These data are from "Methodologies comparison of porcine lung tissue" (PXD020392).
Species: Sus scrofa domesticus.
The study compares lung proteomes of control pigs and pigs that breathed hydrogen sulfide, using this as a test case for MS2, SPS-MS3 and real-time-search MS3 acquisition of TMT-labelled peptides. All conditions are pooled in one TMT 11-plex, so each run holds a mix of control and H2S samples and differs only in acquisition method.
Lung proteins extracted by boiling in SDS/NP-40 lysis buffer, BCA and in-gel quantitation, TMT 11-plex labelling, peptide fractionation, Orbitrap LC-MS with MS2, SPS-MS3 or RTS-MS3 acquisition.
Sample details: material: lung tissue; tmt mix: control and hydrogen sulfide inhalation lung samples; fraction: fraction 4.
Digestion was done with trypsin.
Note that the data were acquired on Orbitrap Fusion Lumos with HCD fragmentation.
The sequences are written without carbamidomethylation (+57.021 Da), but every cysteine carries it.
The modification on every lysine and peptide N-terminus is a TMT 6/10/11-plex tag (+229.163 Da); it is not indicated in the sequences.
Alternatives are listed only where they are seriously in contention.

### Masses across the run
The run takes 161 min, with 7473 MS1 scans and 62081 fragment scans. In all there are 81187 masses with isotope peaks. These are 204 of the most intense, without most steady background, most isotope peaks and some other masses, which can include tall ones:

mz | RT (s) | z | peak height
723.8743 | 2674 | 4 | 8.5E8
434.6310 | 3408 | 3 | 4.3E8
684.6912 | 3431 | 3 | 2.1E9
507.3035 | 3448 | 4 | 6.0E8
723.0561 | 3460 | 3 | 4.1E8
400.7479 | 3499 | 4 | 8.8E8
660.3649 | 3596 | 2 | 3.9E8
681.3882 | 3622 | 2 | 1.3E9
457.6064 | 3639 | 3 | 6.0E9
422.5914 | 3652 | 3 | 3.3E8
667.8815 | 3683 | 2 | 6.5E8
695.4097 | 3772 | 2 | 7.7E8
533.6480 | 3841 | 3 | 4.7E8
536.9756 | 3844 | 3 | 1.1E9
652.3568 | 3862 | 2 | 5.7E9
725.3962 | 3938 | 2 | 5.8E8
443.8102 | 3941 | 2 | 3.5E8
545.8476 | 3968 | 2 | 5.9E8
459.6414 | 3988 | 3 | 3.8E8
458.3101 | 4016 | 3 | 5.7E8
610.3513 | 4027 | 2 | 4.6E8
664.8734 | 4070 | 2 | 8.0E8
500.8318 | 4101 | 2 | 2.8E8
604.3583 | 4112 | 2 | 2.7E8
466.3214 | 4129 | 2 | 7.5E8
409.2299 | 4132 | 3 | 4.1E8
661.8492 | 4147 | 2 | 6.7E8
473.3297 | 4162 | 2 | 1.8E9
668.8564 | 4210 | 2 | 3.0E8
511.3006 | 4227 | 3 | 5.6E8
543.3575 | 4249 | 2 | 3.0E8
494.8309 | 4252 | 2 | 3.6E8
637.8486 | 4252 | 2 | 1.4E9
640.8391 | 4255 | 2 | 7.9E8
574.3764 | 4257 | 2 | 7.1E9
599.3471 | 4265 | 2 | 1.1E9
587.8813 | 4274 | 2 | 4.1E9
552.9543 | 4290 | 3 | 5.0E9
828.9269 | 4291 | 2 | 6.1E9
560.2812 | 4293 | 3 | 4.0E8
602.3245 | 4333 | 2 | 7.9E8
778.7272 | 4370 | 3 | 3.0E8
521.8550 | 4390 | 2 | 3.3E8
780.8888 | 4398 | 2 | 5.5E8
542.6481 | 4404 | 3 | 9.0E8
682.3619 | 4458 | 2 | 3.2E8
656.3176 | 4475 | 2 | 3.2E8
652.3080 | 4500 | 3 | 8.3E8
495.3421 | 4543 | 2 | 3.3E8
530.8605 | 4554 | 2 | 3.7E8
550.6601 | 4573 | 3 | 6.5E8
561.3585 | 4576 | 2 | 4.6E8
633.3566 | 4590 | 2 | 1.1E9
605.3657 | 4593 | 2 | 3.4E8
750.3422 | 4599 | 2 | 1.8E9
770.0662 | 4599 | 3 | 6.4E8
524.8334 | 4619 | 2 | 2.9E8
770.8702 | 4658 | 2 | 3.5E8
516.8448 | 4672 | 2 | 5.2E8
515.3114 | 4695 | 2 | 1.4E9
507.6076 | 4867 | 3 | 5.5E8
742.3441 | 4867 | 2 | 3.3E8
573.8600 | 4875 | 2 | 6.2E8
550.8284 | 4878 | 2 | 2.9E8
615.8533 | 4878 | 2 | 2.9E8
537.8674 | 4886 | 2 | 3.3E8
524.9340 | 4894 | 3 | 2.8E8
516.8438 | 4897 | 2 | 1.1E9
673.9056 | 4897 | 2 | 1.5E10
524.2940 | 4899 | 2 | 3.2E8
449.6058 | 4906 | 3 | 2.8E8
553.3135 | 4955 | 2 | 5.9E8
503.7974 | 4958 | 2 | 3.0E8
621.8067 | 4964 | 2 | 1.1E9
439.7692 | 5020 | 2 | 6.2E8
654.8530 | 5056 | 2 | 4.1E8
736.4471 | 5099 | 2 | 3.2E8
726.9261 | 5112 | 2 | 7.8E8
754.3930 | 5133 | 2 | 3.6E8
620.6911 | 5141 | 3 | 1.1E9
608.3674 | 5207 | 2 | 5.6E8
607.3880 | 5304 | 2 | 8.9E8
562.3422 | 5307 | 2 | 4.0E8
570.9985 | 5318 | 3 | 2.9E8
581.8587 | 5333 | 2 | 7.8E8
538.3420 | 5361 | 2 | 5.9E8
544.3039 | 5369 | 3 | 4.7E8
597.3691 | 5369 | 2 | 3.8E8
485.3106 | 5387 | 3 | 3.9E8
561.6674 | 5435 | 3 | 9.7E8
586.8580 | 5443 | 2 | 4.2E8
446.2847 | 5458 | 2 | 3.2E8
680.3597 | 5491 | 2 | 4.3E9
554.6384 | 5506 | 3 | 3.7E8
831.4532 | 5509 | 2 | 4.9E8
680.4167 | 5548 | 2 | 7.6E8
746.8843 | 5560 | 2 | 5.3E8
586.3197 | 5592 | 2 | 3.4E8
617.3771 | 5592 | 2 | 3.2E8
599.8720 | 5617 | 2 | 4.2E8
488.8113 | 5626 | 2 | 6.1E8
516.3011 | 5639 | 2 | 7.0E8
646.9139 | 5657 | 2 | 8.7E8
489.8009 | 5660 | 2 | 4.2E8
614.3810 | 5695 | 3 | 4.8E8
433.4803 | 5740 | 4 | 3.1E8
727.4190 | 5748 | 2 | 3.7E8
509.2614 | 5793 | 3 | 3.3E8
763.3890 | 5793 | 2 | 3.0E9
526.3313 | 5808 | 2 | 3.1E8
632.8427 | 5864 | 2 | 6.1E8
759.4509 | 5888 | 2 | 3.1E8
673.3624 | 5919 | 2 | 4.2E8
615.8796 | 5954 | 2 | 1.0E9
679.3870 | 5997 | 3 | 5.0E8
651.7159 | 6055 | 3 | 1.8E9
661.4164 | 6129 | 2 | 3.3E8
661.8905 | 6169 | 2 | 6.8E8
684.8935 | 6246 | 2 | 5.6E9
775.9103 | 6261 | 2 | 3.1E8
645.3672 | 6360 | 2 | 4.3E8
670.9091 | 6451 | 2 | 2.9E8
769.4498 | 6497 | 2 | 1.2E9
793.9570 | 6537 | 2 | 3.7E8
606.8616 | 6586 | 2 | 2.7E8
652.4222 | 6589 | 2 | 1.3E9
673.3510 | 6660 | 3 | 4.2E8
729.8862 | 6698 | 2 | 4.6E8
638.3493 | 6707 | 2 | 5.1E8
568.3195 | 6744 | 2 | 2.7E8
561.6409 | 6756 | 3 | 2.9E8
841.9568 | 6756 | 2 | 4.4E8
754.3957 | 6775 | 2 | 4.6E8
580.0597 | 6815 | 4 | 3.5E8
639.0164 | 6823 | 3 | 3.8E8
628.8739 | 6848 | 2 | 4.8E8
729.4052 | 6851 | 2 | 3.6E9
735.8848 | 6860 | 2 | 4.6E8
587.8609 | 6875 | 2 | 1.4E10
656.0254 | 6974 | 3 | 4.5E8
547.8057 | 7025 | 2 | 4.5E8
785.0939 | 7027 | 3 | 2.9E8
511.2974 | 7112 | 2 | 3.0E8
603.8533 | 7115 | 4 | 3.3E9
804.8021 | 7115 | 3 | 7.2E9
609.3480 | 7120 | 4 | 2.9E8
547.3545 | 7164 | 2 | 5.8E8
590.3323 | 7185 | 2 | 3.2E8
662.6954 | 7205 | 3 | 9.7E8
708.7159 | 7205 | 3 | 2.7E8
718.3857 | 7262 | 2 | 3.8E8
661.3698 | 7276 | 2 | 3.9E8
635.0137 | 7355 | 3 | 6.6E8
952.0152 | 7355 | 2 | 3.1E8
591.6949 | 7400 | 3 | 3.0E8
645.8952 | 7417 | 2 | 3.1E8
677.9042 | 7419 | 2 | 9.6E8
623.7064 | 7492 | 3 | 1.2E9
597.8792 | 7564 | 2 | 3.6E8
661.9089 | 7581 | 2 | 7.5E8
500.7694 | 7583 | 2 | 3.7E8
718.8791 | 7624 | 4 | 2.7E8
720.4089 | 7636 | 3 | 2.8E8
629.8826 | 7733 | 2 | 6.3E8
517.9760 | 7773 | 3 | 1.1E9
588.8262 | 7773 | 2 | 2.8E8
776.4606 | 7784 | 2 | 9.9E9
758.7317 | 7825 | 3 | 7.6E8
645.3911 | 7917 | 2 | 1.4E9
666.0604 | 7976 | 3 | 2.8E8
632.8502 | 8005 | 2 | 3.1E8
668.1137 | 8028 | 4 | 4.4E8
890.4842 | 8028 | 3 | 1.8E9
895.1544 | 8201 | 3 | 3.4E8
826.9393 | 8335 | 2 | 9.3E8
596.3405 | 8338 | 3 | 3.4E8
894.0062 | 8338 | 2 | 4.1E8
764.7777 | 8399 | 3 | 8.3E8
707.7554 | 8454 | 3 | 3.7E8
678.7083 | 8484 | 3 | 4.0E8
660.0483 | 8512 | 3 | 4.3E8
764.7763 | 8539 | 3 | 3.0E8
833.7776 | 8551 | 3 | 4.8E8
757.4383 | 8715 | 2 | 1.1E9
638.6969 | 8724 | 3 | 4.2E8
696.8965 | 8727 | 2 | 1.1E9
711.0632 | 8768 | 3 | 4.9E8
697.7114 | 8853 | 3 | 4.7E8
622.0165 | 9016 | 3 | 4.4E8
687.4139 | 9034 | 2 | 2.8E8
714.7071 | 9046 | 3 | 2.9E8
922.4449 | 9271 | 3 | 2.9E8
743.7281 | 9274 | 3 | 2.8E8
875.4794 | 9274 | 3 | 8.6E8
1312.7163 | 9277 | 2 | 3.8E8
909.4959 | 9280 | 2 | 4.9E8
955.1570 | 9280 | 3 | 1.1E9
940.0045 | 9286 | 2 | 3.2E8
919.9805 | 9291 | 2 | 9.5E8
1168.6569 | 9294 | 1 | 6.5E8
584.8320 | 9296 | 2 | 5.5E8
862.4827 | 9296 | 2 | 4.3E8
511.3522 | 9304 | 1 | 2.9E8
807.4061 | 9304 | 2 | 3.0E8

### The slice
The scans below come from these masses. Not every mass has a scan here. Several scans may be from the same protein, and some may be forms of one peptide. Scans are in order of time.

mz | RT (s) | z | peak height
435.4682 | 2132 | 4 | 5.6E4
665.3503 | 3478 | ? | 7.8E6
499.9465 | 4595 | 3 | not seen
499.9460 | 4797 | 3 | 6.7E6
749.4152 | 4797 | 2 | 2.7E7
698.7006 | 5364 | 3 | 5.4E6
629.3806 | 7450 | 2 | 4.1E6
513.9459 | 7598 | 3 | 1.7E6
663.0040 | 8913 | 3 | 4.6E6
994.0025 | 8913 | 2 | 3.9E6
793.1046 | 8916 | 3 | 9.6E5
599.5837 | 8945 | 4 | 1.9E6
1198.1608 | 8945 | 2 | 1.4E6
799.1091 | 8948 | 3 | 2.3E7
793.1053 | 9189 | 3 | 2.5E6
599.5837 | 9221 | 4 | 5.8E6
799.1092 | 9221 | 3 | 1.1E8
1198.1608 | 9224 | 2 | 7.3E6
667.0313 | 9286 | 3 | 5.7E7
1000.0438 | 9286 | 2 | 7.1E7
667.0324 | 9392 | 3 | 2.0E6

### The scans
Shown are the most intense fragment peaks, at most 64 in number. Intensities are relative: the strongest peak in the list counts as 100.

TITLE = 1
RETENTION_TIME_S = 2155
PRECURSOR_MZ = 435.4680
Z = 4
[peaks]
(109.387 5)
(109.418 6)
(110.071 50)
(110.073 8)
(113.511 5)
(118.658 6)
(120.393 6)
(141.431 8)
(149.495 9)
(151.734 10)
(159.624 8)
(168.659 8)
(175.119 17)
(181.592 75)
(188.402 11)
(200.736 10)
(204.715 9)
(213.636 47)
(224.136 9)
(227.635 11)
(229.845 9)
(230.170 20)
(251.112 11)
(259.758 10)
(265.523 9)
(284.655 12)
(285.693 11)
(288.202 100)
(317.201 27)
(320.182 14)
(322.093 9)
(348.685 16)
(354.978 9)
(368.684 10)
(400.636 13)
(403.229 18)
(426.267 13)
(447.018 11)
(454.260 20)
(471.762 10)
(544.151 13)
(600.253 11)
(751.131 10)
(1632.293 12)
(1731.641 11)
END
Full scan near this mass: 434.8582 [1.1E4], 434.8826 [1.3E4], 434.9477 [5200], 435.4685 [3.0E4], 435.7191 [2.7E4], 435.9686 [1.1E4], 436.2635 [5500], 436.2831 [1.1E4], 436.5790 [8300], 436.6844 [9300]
Interpretation: SHNQM[Oxidation]QEHVDLR (very strong)
Protein: Collagen alpha-1(VI) chain (A0A480QX91)
Identified fragments:
* 175.12 = y1
* 288.20 = y2
* 403.23 = y3
* 320.18 = y5²⁺
* 317.20 = b1
* 454.26 = b2
* 227.64 = b2²⁺
* 284.66 = b3²⁺
* 348.69 = b4²⁺
* 426.27 = a2
* 110.07 = imm H
* 230.17 = whole tag

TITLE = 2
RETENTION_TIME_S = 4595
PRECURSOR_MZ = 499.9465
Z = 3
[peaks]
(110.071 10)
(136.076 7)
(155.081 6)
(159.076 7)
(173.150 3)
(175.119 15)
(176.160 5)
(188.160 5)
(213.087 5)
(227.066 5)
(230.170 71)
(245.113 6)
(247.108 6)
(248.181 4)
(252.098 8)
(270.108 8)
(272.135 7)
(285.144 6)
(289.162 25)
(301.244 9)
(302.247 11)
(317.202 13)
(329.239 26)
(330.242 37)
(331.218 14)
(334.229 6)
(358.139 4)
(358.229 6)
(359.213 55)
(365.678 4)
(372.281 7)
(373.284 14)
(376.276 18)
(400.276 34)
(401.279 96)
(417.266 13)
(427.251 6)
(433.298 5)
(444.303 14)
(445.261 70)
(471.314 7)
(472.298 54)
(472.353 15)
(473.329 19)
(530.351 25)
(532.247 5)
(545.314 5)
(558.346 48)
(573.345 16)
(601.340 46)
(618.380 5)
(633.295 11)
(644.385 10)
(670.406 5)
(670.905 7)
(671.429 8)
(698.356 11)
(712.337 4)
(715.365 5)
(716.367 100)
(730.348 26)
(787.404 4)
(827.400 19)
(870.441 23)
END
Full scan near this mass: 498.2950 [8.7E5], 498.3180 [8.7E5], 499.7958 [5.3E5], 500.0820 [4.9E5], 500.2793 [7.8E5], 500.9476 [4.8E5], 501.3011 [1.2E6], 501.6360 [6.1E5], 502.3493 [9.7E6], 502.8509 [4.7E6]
Interpretation: SQLLPPTQN[Deamidated]NR (strong)
Protein: Collagen alpha-1(VI) chain (A0A480QX91)
Identified fragments:
* 175.12 = y1
* 289.16 = y2
* 532.25 = y4
* 633.30 = y5
* 730.35 = y6
* 365.68 = y6²⁺
* 827.40 = y7
* 317.20 = b1
* 445.26 = b2
* 558.35 = b3
* 671.43 = b4
* 272.14 = y2-NH3
* 712.34 = y6-H2O
* 427.25 = b2-H2O
* 417.27 = a2
* 530.35 = a3
* 230.17 = whole tag

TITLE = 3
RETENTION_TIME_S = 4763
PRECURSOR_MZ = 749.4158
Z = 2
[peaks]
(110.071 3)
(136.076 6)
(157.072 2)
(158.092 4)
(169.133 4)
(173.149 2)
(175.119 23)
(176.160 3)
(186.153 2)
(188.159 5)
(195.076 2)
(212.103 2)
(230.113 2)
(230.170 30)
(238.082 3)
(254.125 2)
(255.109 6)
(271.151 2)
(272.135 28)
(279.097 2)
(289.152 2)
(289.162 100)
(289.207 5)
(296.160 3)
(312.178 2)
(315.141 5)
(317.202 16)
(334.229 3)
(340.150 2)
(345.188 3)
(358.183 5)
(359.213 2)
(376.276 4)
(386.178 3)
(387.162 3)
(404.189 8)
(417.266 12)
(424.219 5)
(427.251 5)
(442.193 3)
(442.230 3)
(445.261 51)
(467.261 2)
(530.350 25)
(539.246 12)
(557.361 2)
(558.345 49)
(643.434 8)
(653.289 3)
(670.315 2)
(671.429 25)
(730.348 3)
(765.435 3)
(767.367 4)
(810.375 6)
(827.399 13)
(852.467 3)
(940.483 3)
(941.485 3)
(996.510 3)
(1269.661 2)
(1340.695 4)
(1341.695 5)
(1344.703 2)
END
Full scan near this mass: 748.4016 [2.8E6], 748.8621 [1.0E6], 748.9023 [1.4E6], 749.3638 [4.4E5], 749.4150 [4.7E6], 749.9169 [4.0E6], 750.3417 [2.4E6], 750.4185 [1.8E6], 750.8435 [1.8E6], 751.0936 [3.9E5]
Same neutral mass as scan 2, at another charge, but 3 min later. Shared peaks include scan 2's b1, b2, b3, b4, y1, y2, y6 and y7.
Interpretation: SQLLPPTQN[Deamidated]NR (very strong)
Protein: Collagen alpha-1(VI) chain (A0A480QX91)
Identified fragments:
* 175.12 = y1
* 289.16 = y2
* 404.19 = y3
* 730.35 = y6
* 827.40 = y7
* 940.48 = y8
* 317.20 = b1
* 445.26 = b2
* 558.35 = b3
* 671.43 = b4
* 158.09 = y1-NH3
* 271.15 = y2-H2O
* 272.14 = y2-NH3
* 386.18 = y3-H2O
* 387.16 = y3-NH3
* 810.38 = y7-NH3
* 427.25 = b2-H2O
* 289.21 = a1
* 417.27 = a2
* 530.35 = a3
* 643.43 = a4
* 212.10 = TQ-H2O internal
* 230.11 = TQ internal
* 296.16 = PPT internal
* 424.22 = PPTQ internal
* 442.19 = PTQN[Deamidated] internal
* 539.25 = PPTQN[Deamidated] internal
* 653.29 = PPTQN[Deamidated]N internal
* 230.17 = whole tag
* 941.49 = y8 iso1

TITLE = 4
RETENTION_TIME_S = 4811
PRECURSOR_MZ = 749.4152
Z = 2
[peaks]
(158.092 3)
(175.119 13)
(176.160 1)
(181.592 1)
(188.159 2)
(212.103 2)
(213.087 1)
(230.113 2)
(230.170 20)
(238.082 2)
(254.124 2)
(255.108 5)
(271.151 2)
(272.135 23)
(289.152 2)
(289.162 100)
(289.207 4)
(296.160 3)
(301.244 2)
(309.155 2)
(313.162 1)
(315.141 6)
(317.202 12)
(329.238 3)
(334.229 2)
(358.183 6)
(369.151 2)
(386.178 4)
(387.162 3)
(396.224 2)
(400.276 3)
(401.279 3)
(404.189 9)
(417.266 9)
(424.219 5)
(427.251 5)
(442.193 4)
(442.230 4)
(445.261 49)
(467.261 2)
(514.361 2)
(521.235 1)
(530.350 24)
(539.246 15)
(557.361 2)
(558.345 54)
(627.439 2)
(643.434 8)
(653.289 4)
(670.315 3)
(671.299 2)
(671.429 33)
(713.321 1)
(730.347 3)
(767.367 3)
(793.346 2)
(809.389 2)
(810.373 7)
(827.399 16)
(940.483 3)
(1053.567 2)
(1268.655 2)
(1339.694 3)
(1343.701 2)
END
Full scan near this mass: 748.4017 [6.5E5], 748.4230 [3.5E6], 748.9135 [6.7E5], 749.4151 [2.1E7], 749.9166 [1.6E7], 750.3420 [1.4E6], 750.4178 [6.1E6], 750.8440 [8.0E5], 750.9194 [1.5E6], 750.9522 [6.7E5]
Same precursor as scan 3. The peaks in common include that scan's b3, b4, y1, y2, y3, y6, y7 and y8.
Interpretation: SQLLPPTQN[Deamidated]NR (very strong)
Protein: Collagen alpha-1(VI) chain (A0A480QX91)
Identified fragments:
* 175.12 = y1
* 289.16 = y2
* 404.19 = y3
* 730.35 = y6
* 827.40 = y7
* 940.48 = y8
* 1053.57 = y9
* 317.20 = b1
* 445.26 = b2
* 558.35 = b3
* 671.43 = b4
* 158.09 = y1-NH3
* 271.15 = y2-H2O
* 272.14 = y2-NH3
* 386.18 = y3-H2O
* 387.16 = y3-NH3
* 713.32 = y6-NH3
* 809.39 = y7-H2O
* 810.37 = y7-NH3
* 427.25 = b2-H2O
* 289.21 = a1
* 417.27 = a2
* 530.35 = a3
* 643.43 = a4
* 212.10 = TQ-H2O internal
* 230.11 = TQ internal
* 296.16 = PPT internal
* 424.22 = PPTQ internal
* 442.19 = PTQN[Deamidated] internal
* 539.25 = PPTQN[Deamidated] internal
* 653.29 = PPTQN[Deamidated]N internal
* 230.17 = whole tag

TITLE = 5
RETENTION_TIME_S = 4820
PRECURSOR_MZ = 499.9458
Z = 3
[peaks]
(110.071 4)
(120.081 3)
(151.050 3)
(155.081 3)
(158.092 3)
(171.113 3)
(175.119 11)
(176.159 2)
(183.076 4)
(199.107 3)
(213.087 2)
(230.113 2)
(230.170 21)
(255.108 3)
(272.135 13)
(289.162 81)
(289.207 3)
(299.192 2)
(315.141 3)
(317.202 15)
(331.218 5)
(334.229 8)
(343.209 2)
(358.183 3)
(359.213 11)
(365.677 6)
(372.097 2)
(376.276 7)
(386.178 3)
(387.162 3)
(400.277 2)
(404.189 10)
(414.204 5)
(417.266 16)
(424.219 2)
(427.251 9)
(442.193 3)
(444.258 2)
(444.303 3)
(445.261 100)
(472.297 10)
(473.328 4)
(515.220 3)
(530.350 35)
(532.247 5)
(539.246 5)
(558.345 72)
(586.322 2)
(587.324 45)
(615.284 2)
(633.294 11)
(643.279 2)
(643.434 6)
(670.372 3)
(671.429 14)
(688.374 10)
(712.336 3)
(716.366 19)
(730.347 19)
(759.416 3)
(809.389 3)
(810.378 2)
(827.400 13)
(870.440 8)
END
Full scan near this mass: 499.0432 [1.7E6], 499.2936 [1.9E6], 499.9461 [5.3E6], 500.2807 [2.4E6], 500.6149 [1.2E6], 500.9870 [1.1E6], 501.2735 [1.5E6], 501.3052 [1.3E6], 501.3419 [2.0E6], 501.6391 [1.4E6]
The same neutral mass as scan 4, in a different charge state and at about the same time. Shared peaks include scan 4's b2, b3, b4, y1, y2, y3, y6 and y7.
Interpretation: SQLLPPTQN[Deamidated]NR (very strong)
Protein: Collagen alpha-1(VI) chain (A0A480QX91)
Identified fragments:
* 175.12 = y1
* 289.16 = y2
* 404.19 = y3
* 532.25 = y4
* 633.29 = y5
* 730.35 = y6
* 365.68 = y6²⁺
* 827.40 = y7
* 414.20 = y7²⁺
* 317.20 = b1
* 445.26 = b2
* 558.35 = b3
* 671.43 = b4
* 158.09 = y1-NH3
* 272.14 = y2-NH3
* 386.18 = y3-H2O
* 387.16 = y3-NH3
* 515.22 = y4-NH3
* 615.28 = y5-H2O
* 712.34 = y6-H2O
* 809.39 = y7-H2O
* 810.38 = y7-NH3
* 427.25 = b2-H2O
* 289.21 = a1
* 417.27 = a2
* 530.35 = a3
* 643.43 = a4
* 171.11 = PT-CO internal
* 199.11 = PT internal
* 230.11 = TQ internal
* 424.22 = PPTQ internal
* 442.19 = PTQN[Deamidated] internal
* 539.25 = PPTQN[Deamidated] internal
* 230.17 = whole tag

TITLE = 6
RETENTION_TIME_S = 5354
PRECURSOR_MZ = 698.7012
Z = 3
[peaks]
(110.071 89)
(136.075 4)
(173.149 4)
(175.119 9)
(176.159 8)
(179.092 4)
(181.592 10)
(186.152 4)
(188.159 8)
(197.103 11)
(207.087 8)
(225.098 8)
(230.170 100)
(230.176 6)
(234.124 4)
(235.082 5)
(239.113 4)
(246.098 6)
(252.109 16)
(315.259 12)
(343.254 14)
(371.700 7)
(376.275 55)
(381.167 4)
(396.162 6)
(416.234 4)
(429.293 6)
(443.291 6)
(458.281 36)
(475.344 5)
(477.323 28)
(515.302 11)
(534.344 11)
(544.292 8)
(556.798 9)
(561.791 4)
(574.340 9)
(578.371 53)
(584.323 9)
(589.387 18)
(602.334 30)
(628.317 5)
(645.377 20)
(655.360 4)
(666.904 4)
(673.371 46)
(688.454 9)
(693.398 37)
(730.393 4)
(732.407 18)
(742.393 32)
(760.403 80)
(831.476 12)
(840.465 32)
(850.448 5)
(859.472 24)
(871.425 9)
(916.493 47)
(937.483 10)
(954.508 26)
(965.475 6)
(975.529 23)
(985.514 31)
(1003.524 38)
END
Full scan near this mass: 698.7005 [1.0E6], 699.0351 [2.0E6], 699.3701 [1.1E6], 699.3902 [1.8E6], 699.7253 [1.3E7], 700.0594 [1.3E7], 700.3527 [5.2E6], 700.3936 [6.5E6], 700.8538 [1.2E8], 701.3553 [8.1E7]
Interpretation: LDGSASVGSHNFDTTK (very strong)
Protein: Collagen alpha-1(VI) chain (A0A480QX91)
Identified fragments:
* 376.28 = y1
* 477.32 = y2
* 578.37 = y3
* 693.40 = y4
* 840.47 = y5
* 954.51 = y6
* 343.25 = b1
* 458.28 = b2
* 515.30 = b3
* 602.33 = b4
* 673.37 = b5
* 760.40 = b6
* 859.47 = b7
* 916.49 = b8
* 1003.52 = b9
* 937.48 = y6-NH3
* 584.32 = b4-H2O
* 655.36 = b5-H2O
* 742.39 = b6-H2O
* 985.51 = b9-H2O
* 561.79 = b10-H2O²⁺
* 315.26 = a1
* 574.34 = a4
* 645.38 = a5
* 732.41 = a6
* 831.48 = a7
* 975.53 = a9
* 197.10 = SH-CO internal
* 207.09 = SH-H2O internal
* 225.10 = SH internal
* 252.11 = HN internal
* 396.16 = GSHN internal
* 110.07 = imm H
* 230.17 = whole tag

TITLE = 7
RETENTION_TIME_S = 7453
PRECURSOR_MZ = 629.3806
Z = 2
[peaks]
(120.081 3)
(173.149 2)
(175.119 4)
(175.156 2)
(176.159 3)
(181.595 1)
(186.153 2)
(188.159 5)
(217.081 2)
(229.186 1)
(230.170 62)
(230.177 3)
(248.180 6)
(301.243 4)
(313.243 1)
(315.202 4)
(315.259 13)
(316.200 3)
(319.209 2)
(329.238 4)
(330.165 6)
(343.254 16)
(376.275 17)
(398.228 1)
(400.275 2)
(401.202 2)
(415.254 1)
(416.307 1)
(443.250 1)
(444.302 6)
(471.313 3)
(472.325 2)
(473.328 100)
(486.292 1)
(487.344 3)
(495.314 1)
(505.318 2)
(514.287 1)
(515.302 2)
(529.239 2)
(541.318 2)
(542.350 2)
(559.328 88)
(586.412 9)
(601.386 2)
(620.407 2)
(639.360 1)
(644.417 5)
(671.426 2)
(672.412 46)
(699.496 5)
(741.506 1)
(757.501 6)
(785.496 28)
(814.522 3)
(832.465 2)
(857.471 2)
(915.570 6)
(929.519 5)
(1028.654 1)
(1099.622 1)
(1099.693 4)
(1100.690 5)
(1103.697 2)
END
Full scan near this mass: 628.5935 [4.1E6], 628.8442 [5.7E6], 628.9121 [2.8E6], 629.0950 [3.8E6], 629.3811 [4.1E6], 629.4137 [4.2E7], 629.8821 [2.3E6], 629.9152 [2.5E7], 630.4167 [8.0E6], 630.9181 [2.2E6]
Interpretation: VPS[Dehydrated]YQALLR (weak)
Protein: Collagen alpha-1(VI) chain (A0A480QX91), if the peptide is right
Identified fragments:
* 175.12 = y1
* 472.33 = y4
* 832.47 = y7
* 929.52 = y8
* 329.24 = b1
* 495.31 = b3
* 857.47 = b6
* 301.24 = a1
* 230.17 = whole tag

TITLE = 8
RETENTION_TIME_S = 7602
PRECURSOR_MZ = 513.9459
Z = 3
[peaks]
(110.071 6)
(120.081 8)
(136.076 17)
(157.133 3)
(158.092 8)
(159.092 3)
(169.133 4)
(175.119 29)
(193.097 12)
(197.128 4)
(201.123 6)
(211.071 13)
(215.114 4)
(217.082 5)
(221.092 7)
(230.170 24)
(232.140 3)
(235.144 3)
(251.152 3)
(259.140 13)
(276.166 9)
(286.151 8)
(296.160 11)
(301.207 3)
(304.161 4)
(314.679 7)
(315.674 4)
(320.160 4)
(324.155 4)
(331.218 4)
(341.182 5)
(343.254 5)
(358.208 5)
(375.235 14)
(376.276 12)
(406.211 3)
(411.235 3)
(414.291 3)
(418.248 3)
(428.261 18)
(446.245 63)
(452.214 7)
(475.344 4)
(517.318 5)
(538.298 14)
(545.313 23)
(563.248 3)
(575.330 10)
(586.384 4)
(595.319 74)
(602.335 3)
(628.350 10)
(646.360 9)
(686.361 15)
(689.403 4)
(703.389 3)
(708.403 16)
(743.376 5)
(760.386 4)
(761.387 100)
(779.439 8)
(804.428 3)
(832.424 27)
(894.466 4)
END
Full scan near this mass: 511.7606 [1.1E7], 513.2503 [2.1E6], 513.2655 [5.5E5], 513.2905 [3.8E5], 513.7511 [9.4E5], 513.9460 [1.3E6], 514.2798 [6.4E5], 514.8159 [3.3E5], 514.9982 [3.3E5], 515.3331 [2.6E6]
Interpretation: TDVTDALGYVTR (very strong)
Protein: Collagen alpha-1(VI) chain (A0A480QX91)
Identified fragments:
* 175.12 = y1
* 276.17 = y2
* 375.24 = y3
* 538.30 = y4
* 595.32 = y5
* 708.40 = y6
* 779.44 = y7
* 894.47 = y8
* 331.22 = b1
* 446.25 = b2
* 545.31 = b3
* 646.36 = b4
* 761.39 = b5
* 832.42 = b6
* 158.09 = y1-NH3
* 259.14 = y2-NH3
* 358.21 = y3-NH3
* 628.35 = b4-H2O
* 743.38 = b5-H2O
* 418.25 = a2
* 517.32 = a3
* 804.43 = a6
* 193.10 = GY-CO internal
* 201.12 = VT internal
* 217.08 = TD internal
* 221.09 = GY internal
* 320.16 = GYV internal
* 136.08 = imm Y
* 230.17 = whole tag

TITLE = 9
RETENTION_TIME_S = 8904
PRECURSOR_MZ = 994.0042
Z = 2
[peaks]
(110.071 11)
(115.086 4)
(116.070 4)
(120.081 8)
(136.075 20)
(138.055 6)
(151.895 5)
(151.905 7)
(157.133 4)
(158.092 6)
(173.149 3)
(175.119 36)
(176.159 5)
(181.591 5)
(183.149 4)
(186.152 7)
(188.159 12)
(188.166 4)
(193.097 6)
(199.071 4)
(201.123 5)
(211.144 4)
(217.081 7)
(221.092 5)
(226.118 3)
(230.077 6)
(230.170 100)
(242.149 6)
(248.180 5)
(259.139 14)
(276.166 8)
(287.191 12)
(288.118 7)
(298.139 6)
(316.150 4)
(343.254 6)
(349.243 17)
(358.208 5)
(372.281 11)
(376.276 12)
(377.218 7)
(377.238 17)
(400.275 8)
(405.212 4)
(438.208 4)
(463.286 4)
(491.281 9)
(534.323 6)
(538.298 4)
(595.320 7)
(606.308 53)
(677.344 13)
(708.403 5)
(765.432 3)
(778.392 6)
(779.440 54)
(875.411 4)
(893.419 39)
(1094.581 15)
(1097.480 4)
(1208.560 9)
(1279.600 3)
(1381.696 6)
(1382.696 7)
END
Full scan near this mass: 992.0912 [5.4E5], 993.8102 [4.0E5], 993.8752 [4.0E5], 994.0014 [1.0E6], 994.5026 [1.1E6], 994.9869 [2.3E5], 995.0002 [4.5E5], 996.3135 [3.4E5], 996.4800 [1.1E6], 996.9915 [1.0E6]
Compared with scan 8, the neutral mass is about 447.18 Da heavier. Recurring here: that scan's y1, y2, y4, y5, y6 and y7. Shifted by that mass: scan 8's b1 to 778.39 (b5 here), b2 to 893.42 (b6 here), b5 to 1208.56 (b9 here), b6 to 1279.60 (b10 here).
Interpretation: FNDATDVTDALGYVTR (very strong)
Protein: Collagen alpha-1(VI) chain (A0A480QX91)
Identified fragments:
* 175.12 = y1
* 276.17 = y2
* 538.30 = y4
* 595.32 = y5
* 708.40 = y6
* 779.44 = y7
* 1094.58 = y10
* 1381.70 = y13
* 377.24 = b1
* 491.28 = b2
* 606.31 = b3
* 677.34 = b4
* 778.39 = b5
* 893.42 = b6
* 1208.56 = b9
* 1279.60 = b10
* 158.09 = y1-NH3
* 259.14 = y2-NH3
* 358.21 = y3-NH3
* 875.41 = b6-H2O
* 349.24 = a1
* 463.29 = a2
* 193.10 = GY-CO internal
* 199.07 = TD-H2O internal
* 201.12 = VT internal
* 217.08 = TD internal
* 221.09 = GY internal
* 230.08 = ND internal
* 242.15 = ALG internal
* 288.12 = DAT internal
* 298.14 = TDV-H2O internal
* 316.15 = TDV internal
* 405.21 = ALGY internal
* 120.08 = imm F
* 136.08 = imm Y
* 230.17 = whole tag
* 1382.70 = y13 iso1

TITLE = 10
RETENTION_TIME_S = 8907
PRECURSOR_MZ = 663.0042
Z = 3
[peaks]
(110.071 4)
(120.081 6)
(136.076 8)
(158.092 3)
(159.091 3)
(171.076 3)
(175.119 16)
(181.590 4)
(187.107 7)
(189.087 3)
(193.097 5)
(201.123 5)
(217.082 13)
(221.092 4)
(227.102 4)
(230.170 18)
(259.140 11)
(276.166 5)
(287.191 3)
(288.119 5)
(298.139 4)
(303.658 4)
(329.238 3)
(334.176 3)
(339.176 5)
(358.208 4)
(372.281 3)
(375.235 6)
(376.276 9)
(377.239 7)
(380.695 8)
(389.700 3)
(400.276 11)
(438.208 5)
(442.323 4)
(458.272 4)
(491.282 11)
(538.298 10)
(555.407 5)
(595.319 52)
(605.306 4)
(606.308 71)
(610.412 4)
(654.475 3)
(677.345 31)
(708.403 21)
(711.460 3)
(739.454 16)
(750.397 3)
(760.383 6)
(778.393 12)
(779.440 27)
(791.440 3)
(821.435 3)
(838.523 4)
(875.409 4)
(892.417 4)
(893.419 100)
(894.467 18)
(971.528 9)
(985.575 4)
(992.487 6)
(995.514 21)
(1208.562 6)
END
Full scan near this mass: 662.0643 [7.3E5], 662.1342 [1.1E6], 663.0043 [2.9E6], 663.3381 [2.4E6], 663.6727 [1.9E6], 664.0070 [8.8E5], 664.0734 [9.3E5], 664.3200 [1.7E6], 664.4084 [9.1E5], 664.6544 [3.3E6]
The same neutral mass as scan 9, at another charge and at about the same time. Recurring here: that scan's b6, b9, y1, y2, y4, y5, y6 and y7.
Interpretation: FNDATDVTDALGYVTR (very strong)
Protein: Collagen alpha-1(VI) chain (A0A480QX91)
Identified fragments:
* 175.12 = y1
* 276.17 = y2
* 375.24 = y3
* 538.30 = y4
* 595.32 = y5
* 708.40 = y6
* 779.44 = y7
* 894.47 = y8
* 995.51 = y9
* 605.31 = y11²⁺
* 377.24 = b1
* 491.28 = b2
* 606.31 = b3
* 677.35 = b4
* 778.39 = b5
* 893.42 = b6
* 992.49 = b7
* 1208.56 = b9
* 158.09 = y1-NH3
* 259.14 = y2-NH3
* 358.21 = y3-NH3
* 760.38 = b5-H2O
* 875.41 = b6-H2O
* 750.40 = a5
* 189.09 = TD-CO internal
* 193.10 = GY-CO internal
* 201.12 = VT internal
* 217.08 = TD internal
* 221.09 = GY internal
* 288.12 = DAT internal
* 334.18 = LGY internal
* 120.08 = imm F
* 136.08 = imm Y
* 230.17 = whole tag

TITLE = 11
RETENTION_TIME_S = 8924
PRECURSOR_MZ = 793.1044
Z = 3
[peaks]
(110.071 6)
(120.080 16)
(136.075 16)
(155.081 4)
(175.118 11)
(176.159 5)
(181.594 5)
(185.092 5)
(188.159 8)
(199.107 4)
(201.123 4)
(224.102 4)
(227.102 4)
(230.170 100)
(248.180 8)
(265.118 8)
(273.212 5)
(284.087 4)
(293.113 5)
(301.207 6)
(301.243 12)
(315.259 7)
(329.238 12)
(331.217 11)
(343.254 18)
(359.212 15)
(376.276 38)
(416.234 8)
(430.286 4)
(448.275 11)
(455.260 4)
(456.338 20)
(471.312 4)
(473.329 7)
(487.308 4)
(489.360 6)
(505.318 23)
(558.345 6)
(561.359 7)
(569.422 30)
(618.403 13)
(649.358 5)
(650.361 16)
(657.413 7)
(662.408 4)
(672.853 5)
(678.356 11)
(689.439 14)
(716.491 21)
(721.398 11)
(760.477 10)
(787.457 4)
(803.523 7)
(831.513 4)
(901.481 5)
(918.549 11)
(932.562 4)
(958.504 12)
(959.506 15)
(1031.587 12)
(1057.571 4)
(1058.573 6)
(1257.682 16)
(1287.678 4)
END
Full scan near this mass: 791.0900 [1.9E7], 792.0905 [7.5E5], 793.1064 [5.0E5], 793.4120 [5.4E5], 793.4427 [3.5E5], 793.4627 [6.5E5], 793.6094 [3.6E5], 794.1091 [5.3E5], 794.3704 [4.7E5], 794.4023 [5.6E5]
Interpretation: LLLFSDGN[Ammonia-loss]SQGTTAAAIEK (weak) or LLLFSDGNSQ[Ammonia-loss]GTTAAAIEK (very weak)
The doubt is over which residue is modified.
Protein: Collagen alpha-1(VI) chain (A0A480QX91), if the peptide is right
Identified fragments for the first candidate:
* 376.28 = y1
* 505.32 = y2
* 618.40 = y3
* 689.44 = y4
* 760.48 = y5
* 831.51 = y6
* 932.56 = y7
* 343.25 = b1
* 456.34 = b2
* 569.42 = b3
* 716.49 = b4
* 803.52 = b5
* 918.55 = b6
* 1287.68 = b10
* 487.31 = y2-H2O
* 315.26 = a1
* 120.08 = imm F
* 230.17 = whole tag

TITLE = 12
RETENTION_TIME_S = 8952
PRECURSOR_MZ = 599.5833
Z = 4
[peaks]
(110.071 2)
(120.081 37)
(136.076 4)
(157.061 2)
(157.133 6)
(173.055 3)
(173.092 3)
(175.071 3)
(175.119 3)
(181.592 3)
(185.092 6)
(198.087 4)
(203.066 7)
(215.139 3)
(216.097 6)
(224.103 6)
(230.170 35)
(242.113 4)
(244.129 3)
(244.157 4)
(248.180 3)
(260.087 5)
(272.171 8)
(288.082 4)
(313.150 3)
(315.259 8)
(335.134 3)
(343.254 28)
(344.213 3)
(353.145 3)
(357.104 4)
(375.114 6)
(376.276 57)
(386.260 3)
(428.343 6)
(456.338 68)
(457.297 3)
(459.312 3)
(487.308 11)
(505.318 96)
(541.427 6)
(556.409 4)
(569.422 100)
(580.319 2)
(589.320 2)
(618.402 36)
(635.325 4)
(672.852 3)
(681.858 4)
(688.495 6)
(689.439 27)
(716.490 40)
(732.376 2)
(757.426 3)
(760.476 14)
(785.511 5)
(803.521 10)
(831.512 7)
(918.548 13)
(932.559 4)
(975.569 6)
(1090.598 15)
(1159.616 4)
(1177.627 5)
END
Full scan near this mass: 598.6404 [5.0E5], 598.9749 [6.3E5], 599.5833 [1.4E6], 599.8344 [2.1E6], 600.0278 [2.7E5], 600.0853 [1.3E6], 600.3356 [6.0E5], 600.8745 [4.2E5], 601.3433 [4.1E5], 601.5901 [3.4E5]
Interpretation: LLLFSDGN[Deamidated]SQGTTAAAIEK (very strong)
Protein: Collagen alpha-1(VI) chain (A0A480QX91)
Identified fragments:
* 376.28 = y1
* 505.32 = y2
* 618.40 = y3
* 689.44 = y4
* 760.48 = y5
* 831.51 = y6
* 932.56 = y7
* 343.25 = b1
* 456.34 = b2
* 569.42 = b3
* 716.49 = b4
* 803.52 = b5
* 918.55 = b6
* 975.57 = b7
* 1090.60 = b8
* 1177.63 = b9
* 487.31 = y2-H2O
* 244.16 = y2-H2O²⁺
* 785.51 = b5-H2O
* 1159.62 = b9-H2O
* 315.26 = a1
* 428.34 = a2
* 541.43 = a3
* 688.50 = a4
* 173.06 = DG internal
* 173.09 = TA internal
* 175.07 = SD-CO internal
* 198.09 = SQ-H2O internal
* 203.07 = SD internal
* 216.10 = SQ internal
* 244.13 = TAA internal
* 260.09 = SDG internal
* 288.08 = DGN[Deamidated] internal
* 375.11 = SDGN[Deamidated] internal
* 120.08 = imm F
* 230.17 = whole tag

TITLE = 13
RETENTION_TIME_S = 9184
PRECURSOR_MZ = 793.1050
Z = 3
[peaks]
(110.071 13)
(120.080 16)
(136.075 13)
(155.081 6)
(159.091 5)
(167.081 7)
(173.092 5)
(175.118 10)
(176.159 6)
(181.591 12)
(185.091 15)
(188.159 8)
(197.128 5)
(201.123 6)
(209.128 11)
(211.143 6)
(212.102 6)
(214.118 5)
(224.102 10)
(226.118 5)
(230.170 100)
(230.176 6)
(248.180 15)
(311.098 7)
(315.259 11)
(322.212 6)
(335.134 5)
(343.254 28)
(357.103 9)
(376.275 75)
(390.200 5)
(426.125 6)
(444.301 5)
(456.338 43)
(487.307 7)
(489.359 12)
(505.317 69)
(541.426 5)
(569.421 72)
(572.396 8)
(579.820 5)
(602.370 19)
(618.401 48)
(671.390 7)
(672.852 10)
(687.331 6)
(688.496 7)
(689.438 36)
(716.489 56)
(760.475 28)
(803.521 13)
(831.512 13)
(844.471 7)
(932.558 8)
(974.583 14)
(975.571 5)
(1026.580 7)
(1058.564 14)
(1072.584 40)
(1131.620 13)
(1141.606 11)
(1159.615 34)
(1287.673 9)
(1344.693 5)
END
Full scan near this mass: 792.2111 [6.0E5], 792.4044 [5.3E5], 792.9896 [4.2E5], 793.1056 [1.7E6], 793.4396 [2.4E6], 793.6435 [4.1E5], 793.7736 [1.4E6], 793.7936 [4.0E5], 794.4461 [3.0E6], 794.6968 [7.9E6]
Against scan 12, the neutral mass is about 18.01 Da lighter. Shared peaks include that scan's b7, y1, y2, y3, y4, y5, y6 and y7. Moved by the same mass: scan 12's b8 to 1072.58, b9 to 1159.62.
Interpretation: LLLFSDGN[Ammonia-loss]SQGTTAAAIEK (moderate)
Protein: Collagen alpha-1(VI) chain (A0A480QX91), if the peptide is right
Identified fragments:
* 376.28 = y1
* 505.32 = y2
* 618.40 = y3
* 689.44 = y4
* 760.48 = y5
* 831.51 = y6
* 932.56 = y7
* 343.25 = b1
* 456.34 = b2
* 569.42 = b3
* 716.49 = b4
* 803.52 = b5
* 975.57 = b7
* 1072.58 = b8
* 1159.62 = b9
* 1287.67 = b10
* 1344.69 = b11
* 487.31 = y2-H2O
* 1141.61 = b9-H2O
* 315.26 = a1
* 541.43 = a3
* 688.50 = a4
* 1131.62 = a9
* 155.08 = TA-H2O internal
* 173.09 = TA internal
* 214.12 = AAA internal
* 357.10 = SDGN[Ammonia-loss] internal
* 120.08 = imm F
* 230.17 = whole tag

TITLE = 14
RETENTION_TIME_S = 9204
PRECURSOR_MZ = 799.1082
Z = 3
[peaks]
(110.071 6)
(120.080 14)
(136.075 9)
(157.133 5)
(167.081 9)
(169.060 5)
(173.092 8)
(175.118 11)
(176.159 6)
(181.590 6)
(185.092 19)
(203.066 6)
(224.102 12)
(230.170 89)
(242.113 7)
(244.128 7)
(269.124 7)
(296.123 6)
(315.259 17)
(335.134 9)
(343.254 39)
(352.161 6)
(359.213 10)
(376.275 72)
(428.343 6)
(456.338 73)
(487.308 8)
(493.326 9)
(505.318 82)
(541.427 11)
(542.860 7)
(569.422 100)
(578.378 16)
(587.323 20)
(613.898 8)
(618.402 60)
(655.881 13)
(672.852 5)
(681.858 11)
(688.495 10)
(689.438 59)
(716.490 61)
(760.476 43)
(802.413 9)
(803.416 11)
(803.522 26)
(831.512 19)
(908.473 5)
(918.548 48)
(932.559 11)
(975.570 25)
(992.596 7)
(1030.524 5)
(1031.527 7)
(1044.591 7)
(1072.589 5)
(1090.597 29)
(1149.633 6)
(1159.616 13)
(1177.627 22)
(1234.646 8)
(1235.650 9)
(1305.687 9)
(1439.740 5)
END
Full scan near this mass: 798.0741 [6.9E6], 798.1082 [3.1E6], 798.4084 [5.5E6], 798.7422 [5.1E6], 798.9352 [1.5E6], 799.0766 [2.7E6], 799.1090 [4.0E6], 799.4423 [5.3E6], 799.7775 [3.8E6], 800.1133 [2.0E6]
The same neutral mass as scan 12, in a different charge state, but 4 min later. The peaks in common include that scan's b9, y1, y2, y3, y4, y5, y6 and y7.
Interpretation: LLLFSDGN[Deamidated]SQGTTAAAIEK (very strong)
Protein: Collagen alpha-1(VI) chain (A0A480QX91)
Identified fragments:
* 376.28 = y1
* 505.32 = y2
* 618.40 = y3
* 689.44 = y4
* 760.48 = y5
* 831.51 = y6
* 932.56 = y7
* 343.25 = b1
* 456.34 = b2
* 569.42 = b3
* 716.49 = b4
* 803.52 = b5
* 918.55 = b6
* 975.57 = b7
* 1090.60 = b8
* 1177.63 = b9
* 1305.69 = b10
* 487.31 = y2-H2O
* 1072.59 = b8-H2O
* 1159.62 = b9-H2O
* 315.26 = a1
* 428.34 = a2
* 541.43 = a3
* 688.50 = a4
* 1149.63 = a9
* 173.09 = TA internal
* 203.07 = SD internal
* 244.13 = TAA internal
* 120.08 = imm F
* 230.17 = whole tag

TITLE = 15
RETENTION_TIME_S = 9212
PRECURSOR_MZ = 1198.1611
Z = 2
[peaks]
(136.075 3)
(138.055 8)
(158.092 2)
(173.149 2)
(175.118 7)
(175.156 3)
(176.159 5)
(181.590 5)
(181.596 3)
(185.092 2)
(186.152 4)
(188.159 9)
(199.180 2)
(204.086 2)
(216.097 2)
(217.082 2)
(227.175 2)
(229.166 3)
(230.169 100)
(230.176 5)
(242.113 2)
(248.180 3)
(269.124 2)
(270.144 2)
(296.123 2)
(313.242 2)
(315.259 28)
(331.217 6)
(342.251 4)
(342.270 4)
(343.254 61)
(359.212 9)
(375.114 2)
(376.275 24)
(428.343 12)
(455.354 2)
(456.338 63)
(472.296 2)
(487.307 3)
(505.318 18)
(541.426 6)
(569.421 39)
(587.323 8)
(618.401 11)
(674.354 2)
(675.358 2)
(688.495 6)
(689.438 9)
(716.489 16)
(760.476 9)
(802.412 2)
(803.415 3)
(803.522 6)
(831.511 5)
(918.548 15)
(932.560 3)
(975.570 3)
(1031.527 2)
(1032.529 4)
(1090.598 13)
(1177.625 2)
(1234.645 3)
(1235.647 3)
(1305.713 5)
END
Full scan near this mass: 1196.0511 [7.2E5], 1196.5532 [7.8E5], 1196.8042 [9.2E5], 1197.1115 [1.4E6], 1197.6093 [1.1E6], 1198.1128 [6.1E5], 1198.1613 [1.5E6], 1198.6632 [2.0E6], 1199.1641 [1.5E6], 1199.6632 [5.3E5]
The same neutral mass as scan 12, in a different charge state, but 4 min later. Shared peaks include that scan's b9, y1, y2, y3, y4, y5, y6 and y7.
Interpretation: LLLFSDGN[Deamidated]SQGTTAAAIEK (very strong)
Protein: Collagen alpha-1(VI) chain (A0A480QX91)
Identified fragments:
* 376.28 = y1
* 505.32 = y2
* 618.40 = y3
* 689.44 = y4
* 760.48 = y5
* 831.51 = y6
* 932.56 = y7
* 343.25 = b1
* 456.34 = b2
* 569.42 = b3
* 716.49 = b4
* 803.52 = b5
* 918.55 = b6
* 975.57 = b7
* 1090.60 = b8
* 1177.63 = b9
* 487.31 = y2-H2O
* 315.26 = a1
* 428.34 = a2
* 541.43 = a3
* 688.50 = a4
* 199.18 = LL-CO internal
* 216.10 = SQ internal
* 227.18 = LL internal
* 375.11 = SDGN[Deamidated] internal
* 230.17 = whole tag

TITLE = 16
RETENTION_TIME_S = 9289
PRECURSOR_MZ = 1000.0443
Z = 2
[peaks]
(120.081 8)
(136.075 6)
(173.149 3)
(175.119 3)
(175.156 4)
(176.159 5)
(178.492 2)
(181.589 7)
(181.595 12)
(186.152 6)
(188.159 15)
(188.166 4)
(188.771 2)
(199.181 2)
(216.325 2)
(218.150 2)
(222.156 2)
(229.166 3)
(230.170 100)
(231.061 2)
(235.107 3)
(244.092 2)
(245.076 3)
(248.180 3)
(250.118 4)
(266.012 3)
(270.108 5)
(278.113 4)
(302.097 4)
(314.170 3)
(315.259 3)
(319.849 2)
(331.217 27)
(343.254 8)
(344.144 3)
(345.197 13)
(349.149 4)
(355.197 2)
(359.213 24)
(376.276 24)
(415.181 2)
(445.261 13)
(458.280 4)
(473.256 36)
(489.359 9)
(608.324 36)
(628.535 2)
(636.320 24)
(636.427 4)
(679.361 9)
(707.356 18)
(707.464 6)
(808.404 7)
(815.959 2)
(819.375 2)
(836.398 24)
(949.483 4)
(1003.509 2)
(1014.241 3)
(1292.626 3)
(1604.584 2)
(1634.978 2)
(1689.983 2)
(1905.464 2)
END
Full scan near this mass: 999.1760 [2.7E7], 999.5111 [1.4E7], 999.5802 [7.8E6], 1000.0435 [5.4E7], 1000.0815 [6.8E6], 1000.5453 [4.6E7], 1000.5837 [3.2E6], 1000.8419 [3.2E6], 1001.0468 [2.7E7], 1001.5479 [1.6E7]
Interpretation: ENYAELLDDAFLK (very strong)
Protein: Collagen alpha-1(VI) chain (A0A480QX91)
Identified fragments:
* 376.28 = y1
* 489.36 = y2
* 636.43 = y3
* 707.46 = y4
* 359.21 = b1
* 473.26 = b2
* 636.32 = b3
* 707.36 = b4
* 836.40 = b5
* 949.48 = b6
* 1292.63 = b9
* 819.38 = b5-NH3
* 331.22 = a1
* 445.26 = a2
* 608.32 = a3
* 679.36 = a4
* 808.40 = a5
* 231.06 = DD internal
* 235.11 = YA internal
* 250.12 = NY-CO internal
* 278.11 = NY internal
* 302.10 = DDA internal
* 314.17 = AEL internal
* 344.14 = LDD internal
* 349.15 = NYA internal
* 415.18 = LDDA internal
* 120.08 = imm F
* 136.08 = imm Y
* 230.17 = whole tag

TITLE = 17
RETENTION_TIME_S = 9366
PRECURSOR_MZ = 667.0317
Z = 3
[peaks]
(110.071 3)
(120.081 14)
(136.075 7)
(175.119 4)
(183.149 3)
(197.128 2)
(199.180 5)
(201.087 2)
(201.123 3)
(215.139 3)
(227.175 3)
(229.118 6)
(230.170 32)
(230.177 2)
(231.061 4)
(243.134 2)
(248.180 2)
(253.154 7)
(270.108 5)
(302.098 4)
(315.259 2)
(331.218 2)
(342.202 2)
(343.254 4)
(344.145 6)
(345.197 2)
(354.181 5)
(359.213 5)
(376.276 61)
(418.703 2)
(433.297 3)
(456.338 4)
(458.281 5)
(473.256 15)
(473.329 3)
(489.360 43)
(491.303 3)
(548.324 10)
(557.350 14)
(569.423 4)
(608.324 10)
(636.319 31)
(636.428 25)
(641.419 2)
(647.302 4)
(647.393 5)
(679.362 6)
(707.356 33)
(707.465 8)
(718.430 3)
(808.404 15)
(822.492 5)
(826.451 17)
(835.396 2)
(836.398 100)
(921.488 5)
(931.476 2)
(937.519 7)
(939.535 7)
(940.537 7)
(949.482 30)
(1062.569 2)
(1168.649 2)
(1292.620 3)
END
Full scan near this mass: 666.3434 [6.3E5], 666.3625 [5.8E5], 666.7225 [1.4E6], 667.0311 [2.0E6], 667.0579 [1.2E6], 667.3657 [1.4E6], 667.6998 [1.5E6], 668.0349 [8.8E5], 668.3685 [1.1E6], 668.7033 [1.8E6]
Same neutral mass as scan 16, at another charge. Shared peaks include scan 16's b4, b5, b6, b9, y1, y2, y3 and y4.
Interpretation: ENYAELLDDAFLK (very strong)
Protein: Collagen alpha-1(VI) chain (A0A480QX91)
Identified fragments:
* 376.28 = y1
* 489.36 = y2
* 636.43 = y3
* 707.47 = y4
* 822.49 = y5
* 937.52 = y6
* 359.21 = b1
* 473.26 = b2
* 636.32 = b3
* 707.36 = b4
* 836.40 = b5
* 949.48 = b6
* 1062.57 = b7
* 1292.62 = b9
* 931.48 = b6-H2O
* 331.22 = a1
* 608.32 = a3
* 679.36 = a4
* 808.40 = a5
* 921.49 = a6
* 199.18 = LL-CO internal
* 201.09 = AE internal
* 201.12 = LD-CO internal
* 215.14 = EL-CO internal
* 227.18 = LL internal
* 229.12 = LD internal
* 231.06 = DD internal
* 243.13 = EL internal
* 302.10 = DDA internal
* 342.20 = LLD internal
* 344.15 = LDD internal
* 120.08 = imm F
* 136.08 = imm Y
* 230.17 = whole tag
Looks chimeric with: DIVPGDIVEIAVGDK, charge 3, m/z 666.72; its peaks: b2 458.28, y2 491.30, y3 548.32, b3 557.35, y4 647.39, y5 718.43, b6 826.45, b7 939.54

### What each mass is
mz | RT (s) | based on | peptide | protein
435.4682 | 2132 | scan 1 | SHNQM[Oxidation]QEHVDLR | Collagen alpha-1(VI) chain (A0A480QX91)
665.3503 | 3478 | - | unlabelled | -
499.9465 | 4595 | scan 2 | SQLLPPTQN[Deamidated]NR | Collagen alpha-1(VI) chain (A0A480QX91)
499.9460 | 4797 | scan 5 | SQLLPPTQN[Deamidated]NR | Collagen alpha-1(VI) chain (A0A480QX91)
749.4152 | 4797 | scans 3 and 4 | SQLLPPTQN[Deamidated]NR | Collagen alpha-1(VI) chain (A0A480QX91)
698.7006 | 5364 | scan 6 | LDGSASVGSHNFDTTK | Collagen alpha-1(VI) chain (A0A480QX91)
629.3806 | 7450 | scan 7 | VPS[Dehydrated]YQALLR (only a guess) | Collagen alpha-1(VI) chain (A0A480QX91), if the peptide is right
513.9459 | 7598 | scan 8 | TDVTDALGYVTR | Collagen alpha-1(VI) chain (A0A480QX91)
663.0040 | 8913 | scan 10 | FNDATDVTDALGYVTR | Collagen alpha-1(VI) chain (A0A480QX91)
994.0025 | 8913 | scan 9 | FNDATDVTDALGYVTR | Collagen alpha-1(VI) chain (A0A480QX91)
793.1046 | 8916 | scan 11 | LLLFSDGN[Ammonia-loss]SQGTTAAAIEK (uncertain) | Collagen alpha-1(VI) chain (A0A480QX91), if the peptide is right
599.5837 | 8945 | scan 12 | LLLFSDGN[Deamidated]SQGTTAAAIEK | Collagen alpha-1(VI) chain (A0A480QX91)
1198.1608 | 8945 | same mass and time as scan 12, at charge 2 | LLLFSDGN[Deamidated]SQGTTAAAIEK | Collagen alpha-1(VI) chain (A0A480QX91)
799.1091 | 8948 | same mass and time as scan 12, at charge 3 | LLLFSDGN[Deamidated]SQGTTAAAIEK | Collagen alpha-1(VI) chain (A0A480QX91)
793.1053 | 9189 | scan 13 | LLLFSDGN[Ammonia-loss]SQGTTAAAIEK (uncertain) | Collagen alpha-1(VI) chain (A0A480QX91), if the peptide is right
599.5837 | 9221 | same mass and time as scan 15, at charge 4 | LLLFSDGN[Deamidated]SQGTTAAAIEK | Collagen alpha-1(VI) chain (A0A480QX91)
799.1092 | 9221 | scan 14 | LLLFSDGN[Deamidated]SQGTTAAAIEK | Collagen alpha-1(VI) chain (A0A480QX91)
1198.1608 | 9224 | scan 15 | LLLFSDGN[Deamidated]SQGTTAAAIEK | Collagen alpha-1(VI) chain (A0A480QX91)
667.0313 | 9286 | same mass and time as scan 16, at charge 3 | ENYAELLDDAFLK | Collagen alpha-1(VI) chain (A0A480QX91)
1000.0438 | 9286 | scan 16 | ENYAELLDDAFLK | Collagen alpha-1(VI) chain (A0A480QX91)
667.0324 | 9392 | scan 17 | ENYAELLDDAFLK | Collagen alpha-1(VI) chain (A0A480QX91)

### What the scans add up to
- Scans 1, 2, 3, 4, 5, 6, 8, 9, 10, 12, 14, 15, 16 and 17: 7 peptides of Collagen alpha-1(VI) chain (A0A480QX91). These scans cover residues 788-799, 834-844, 912-924, 955-970, 1031-1046 and 1060-1078 of its 1149 residues. Scans 7, 11 and 13 may belong here too.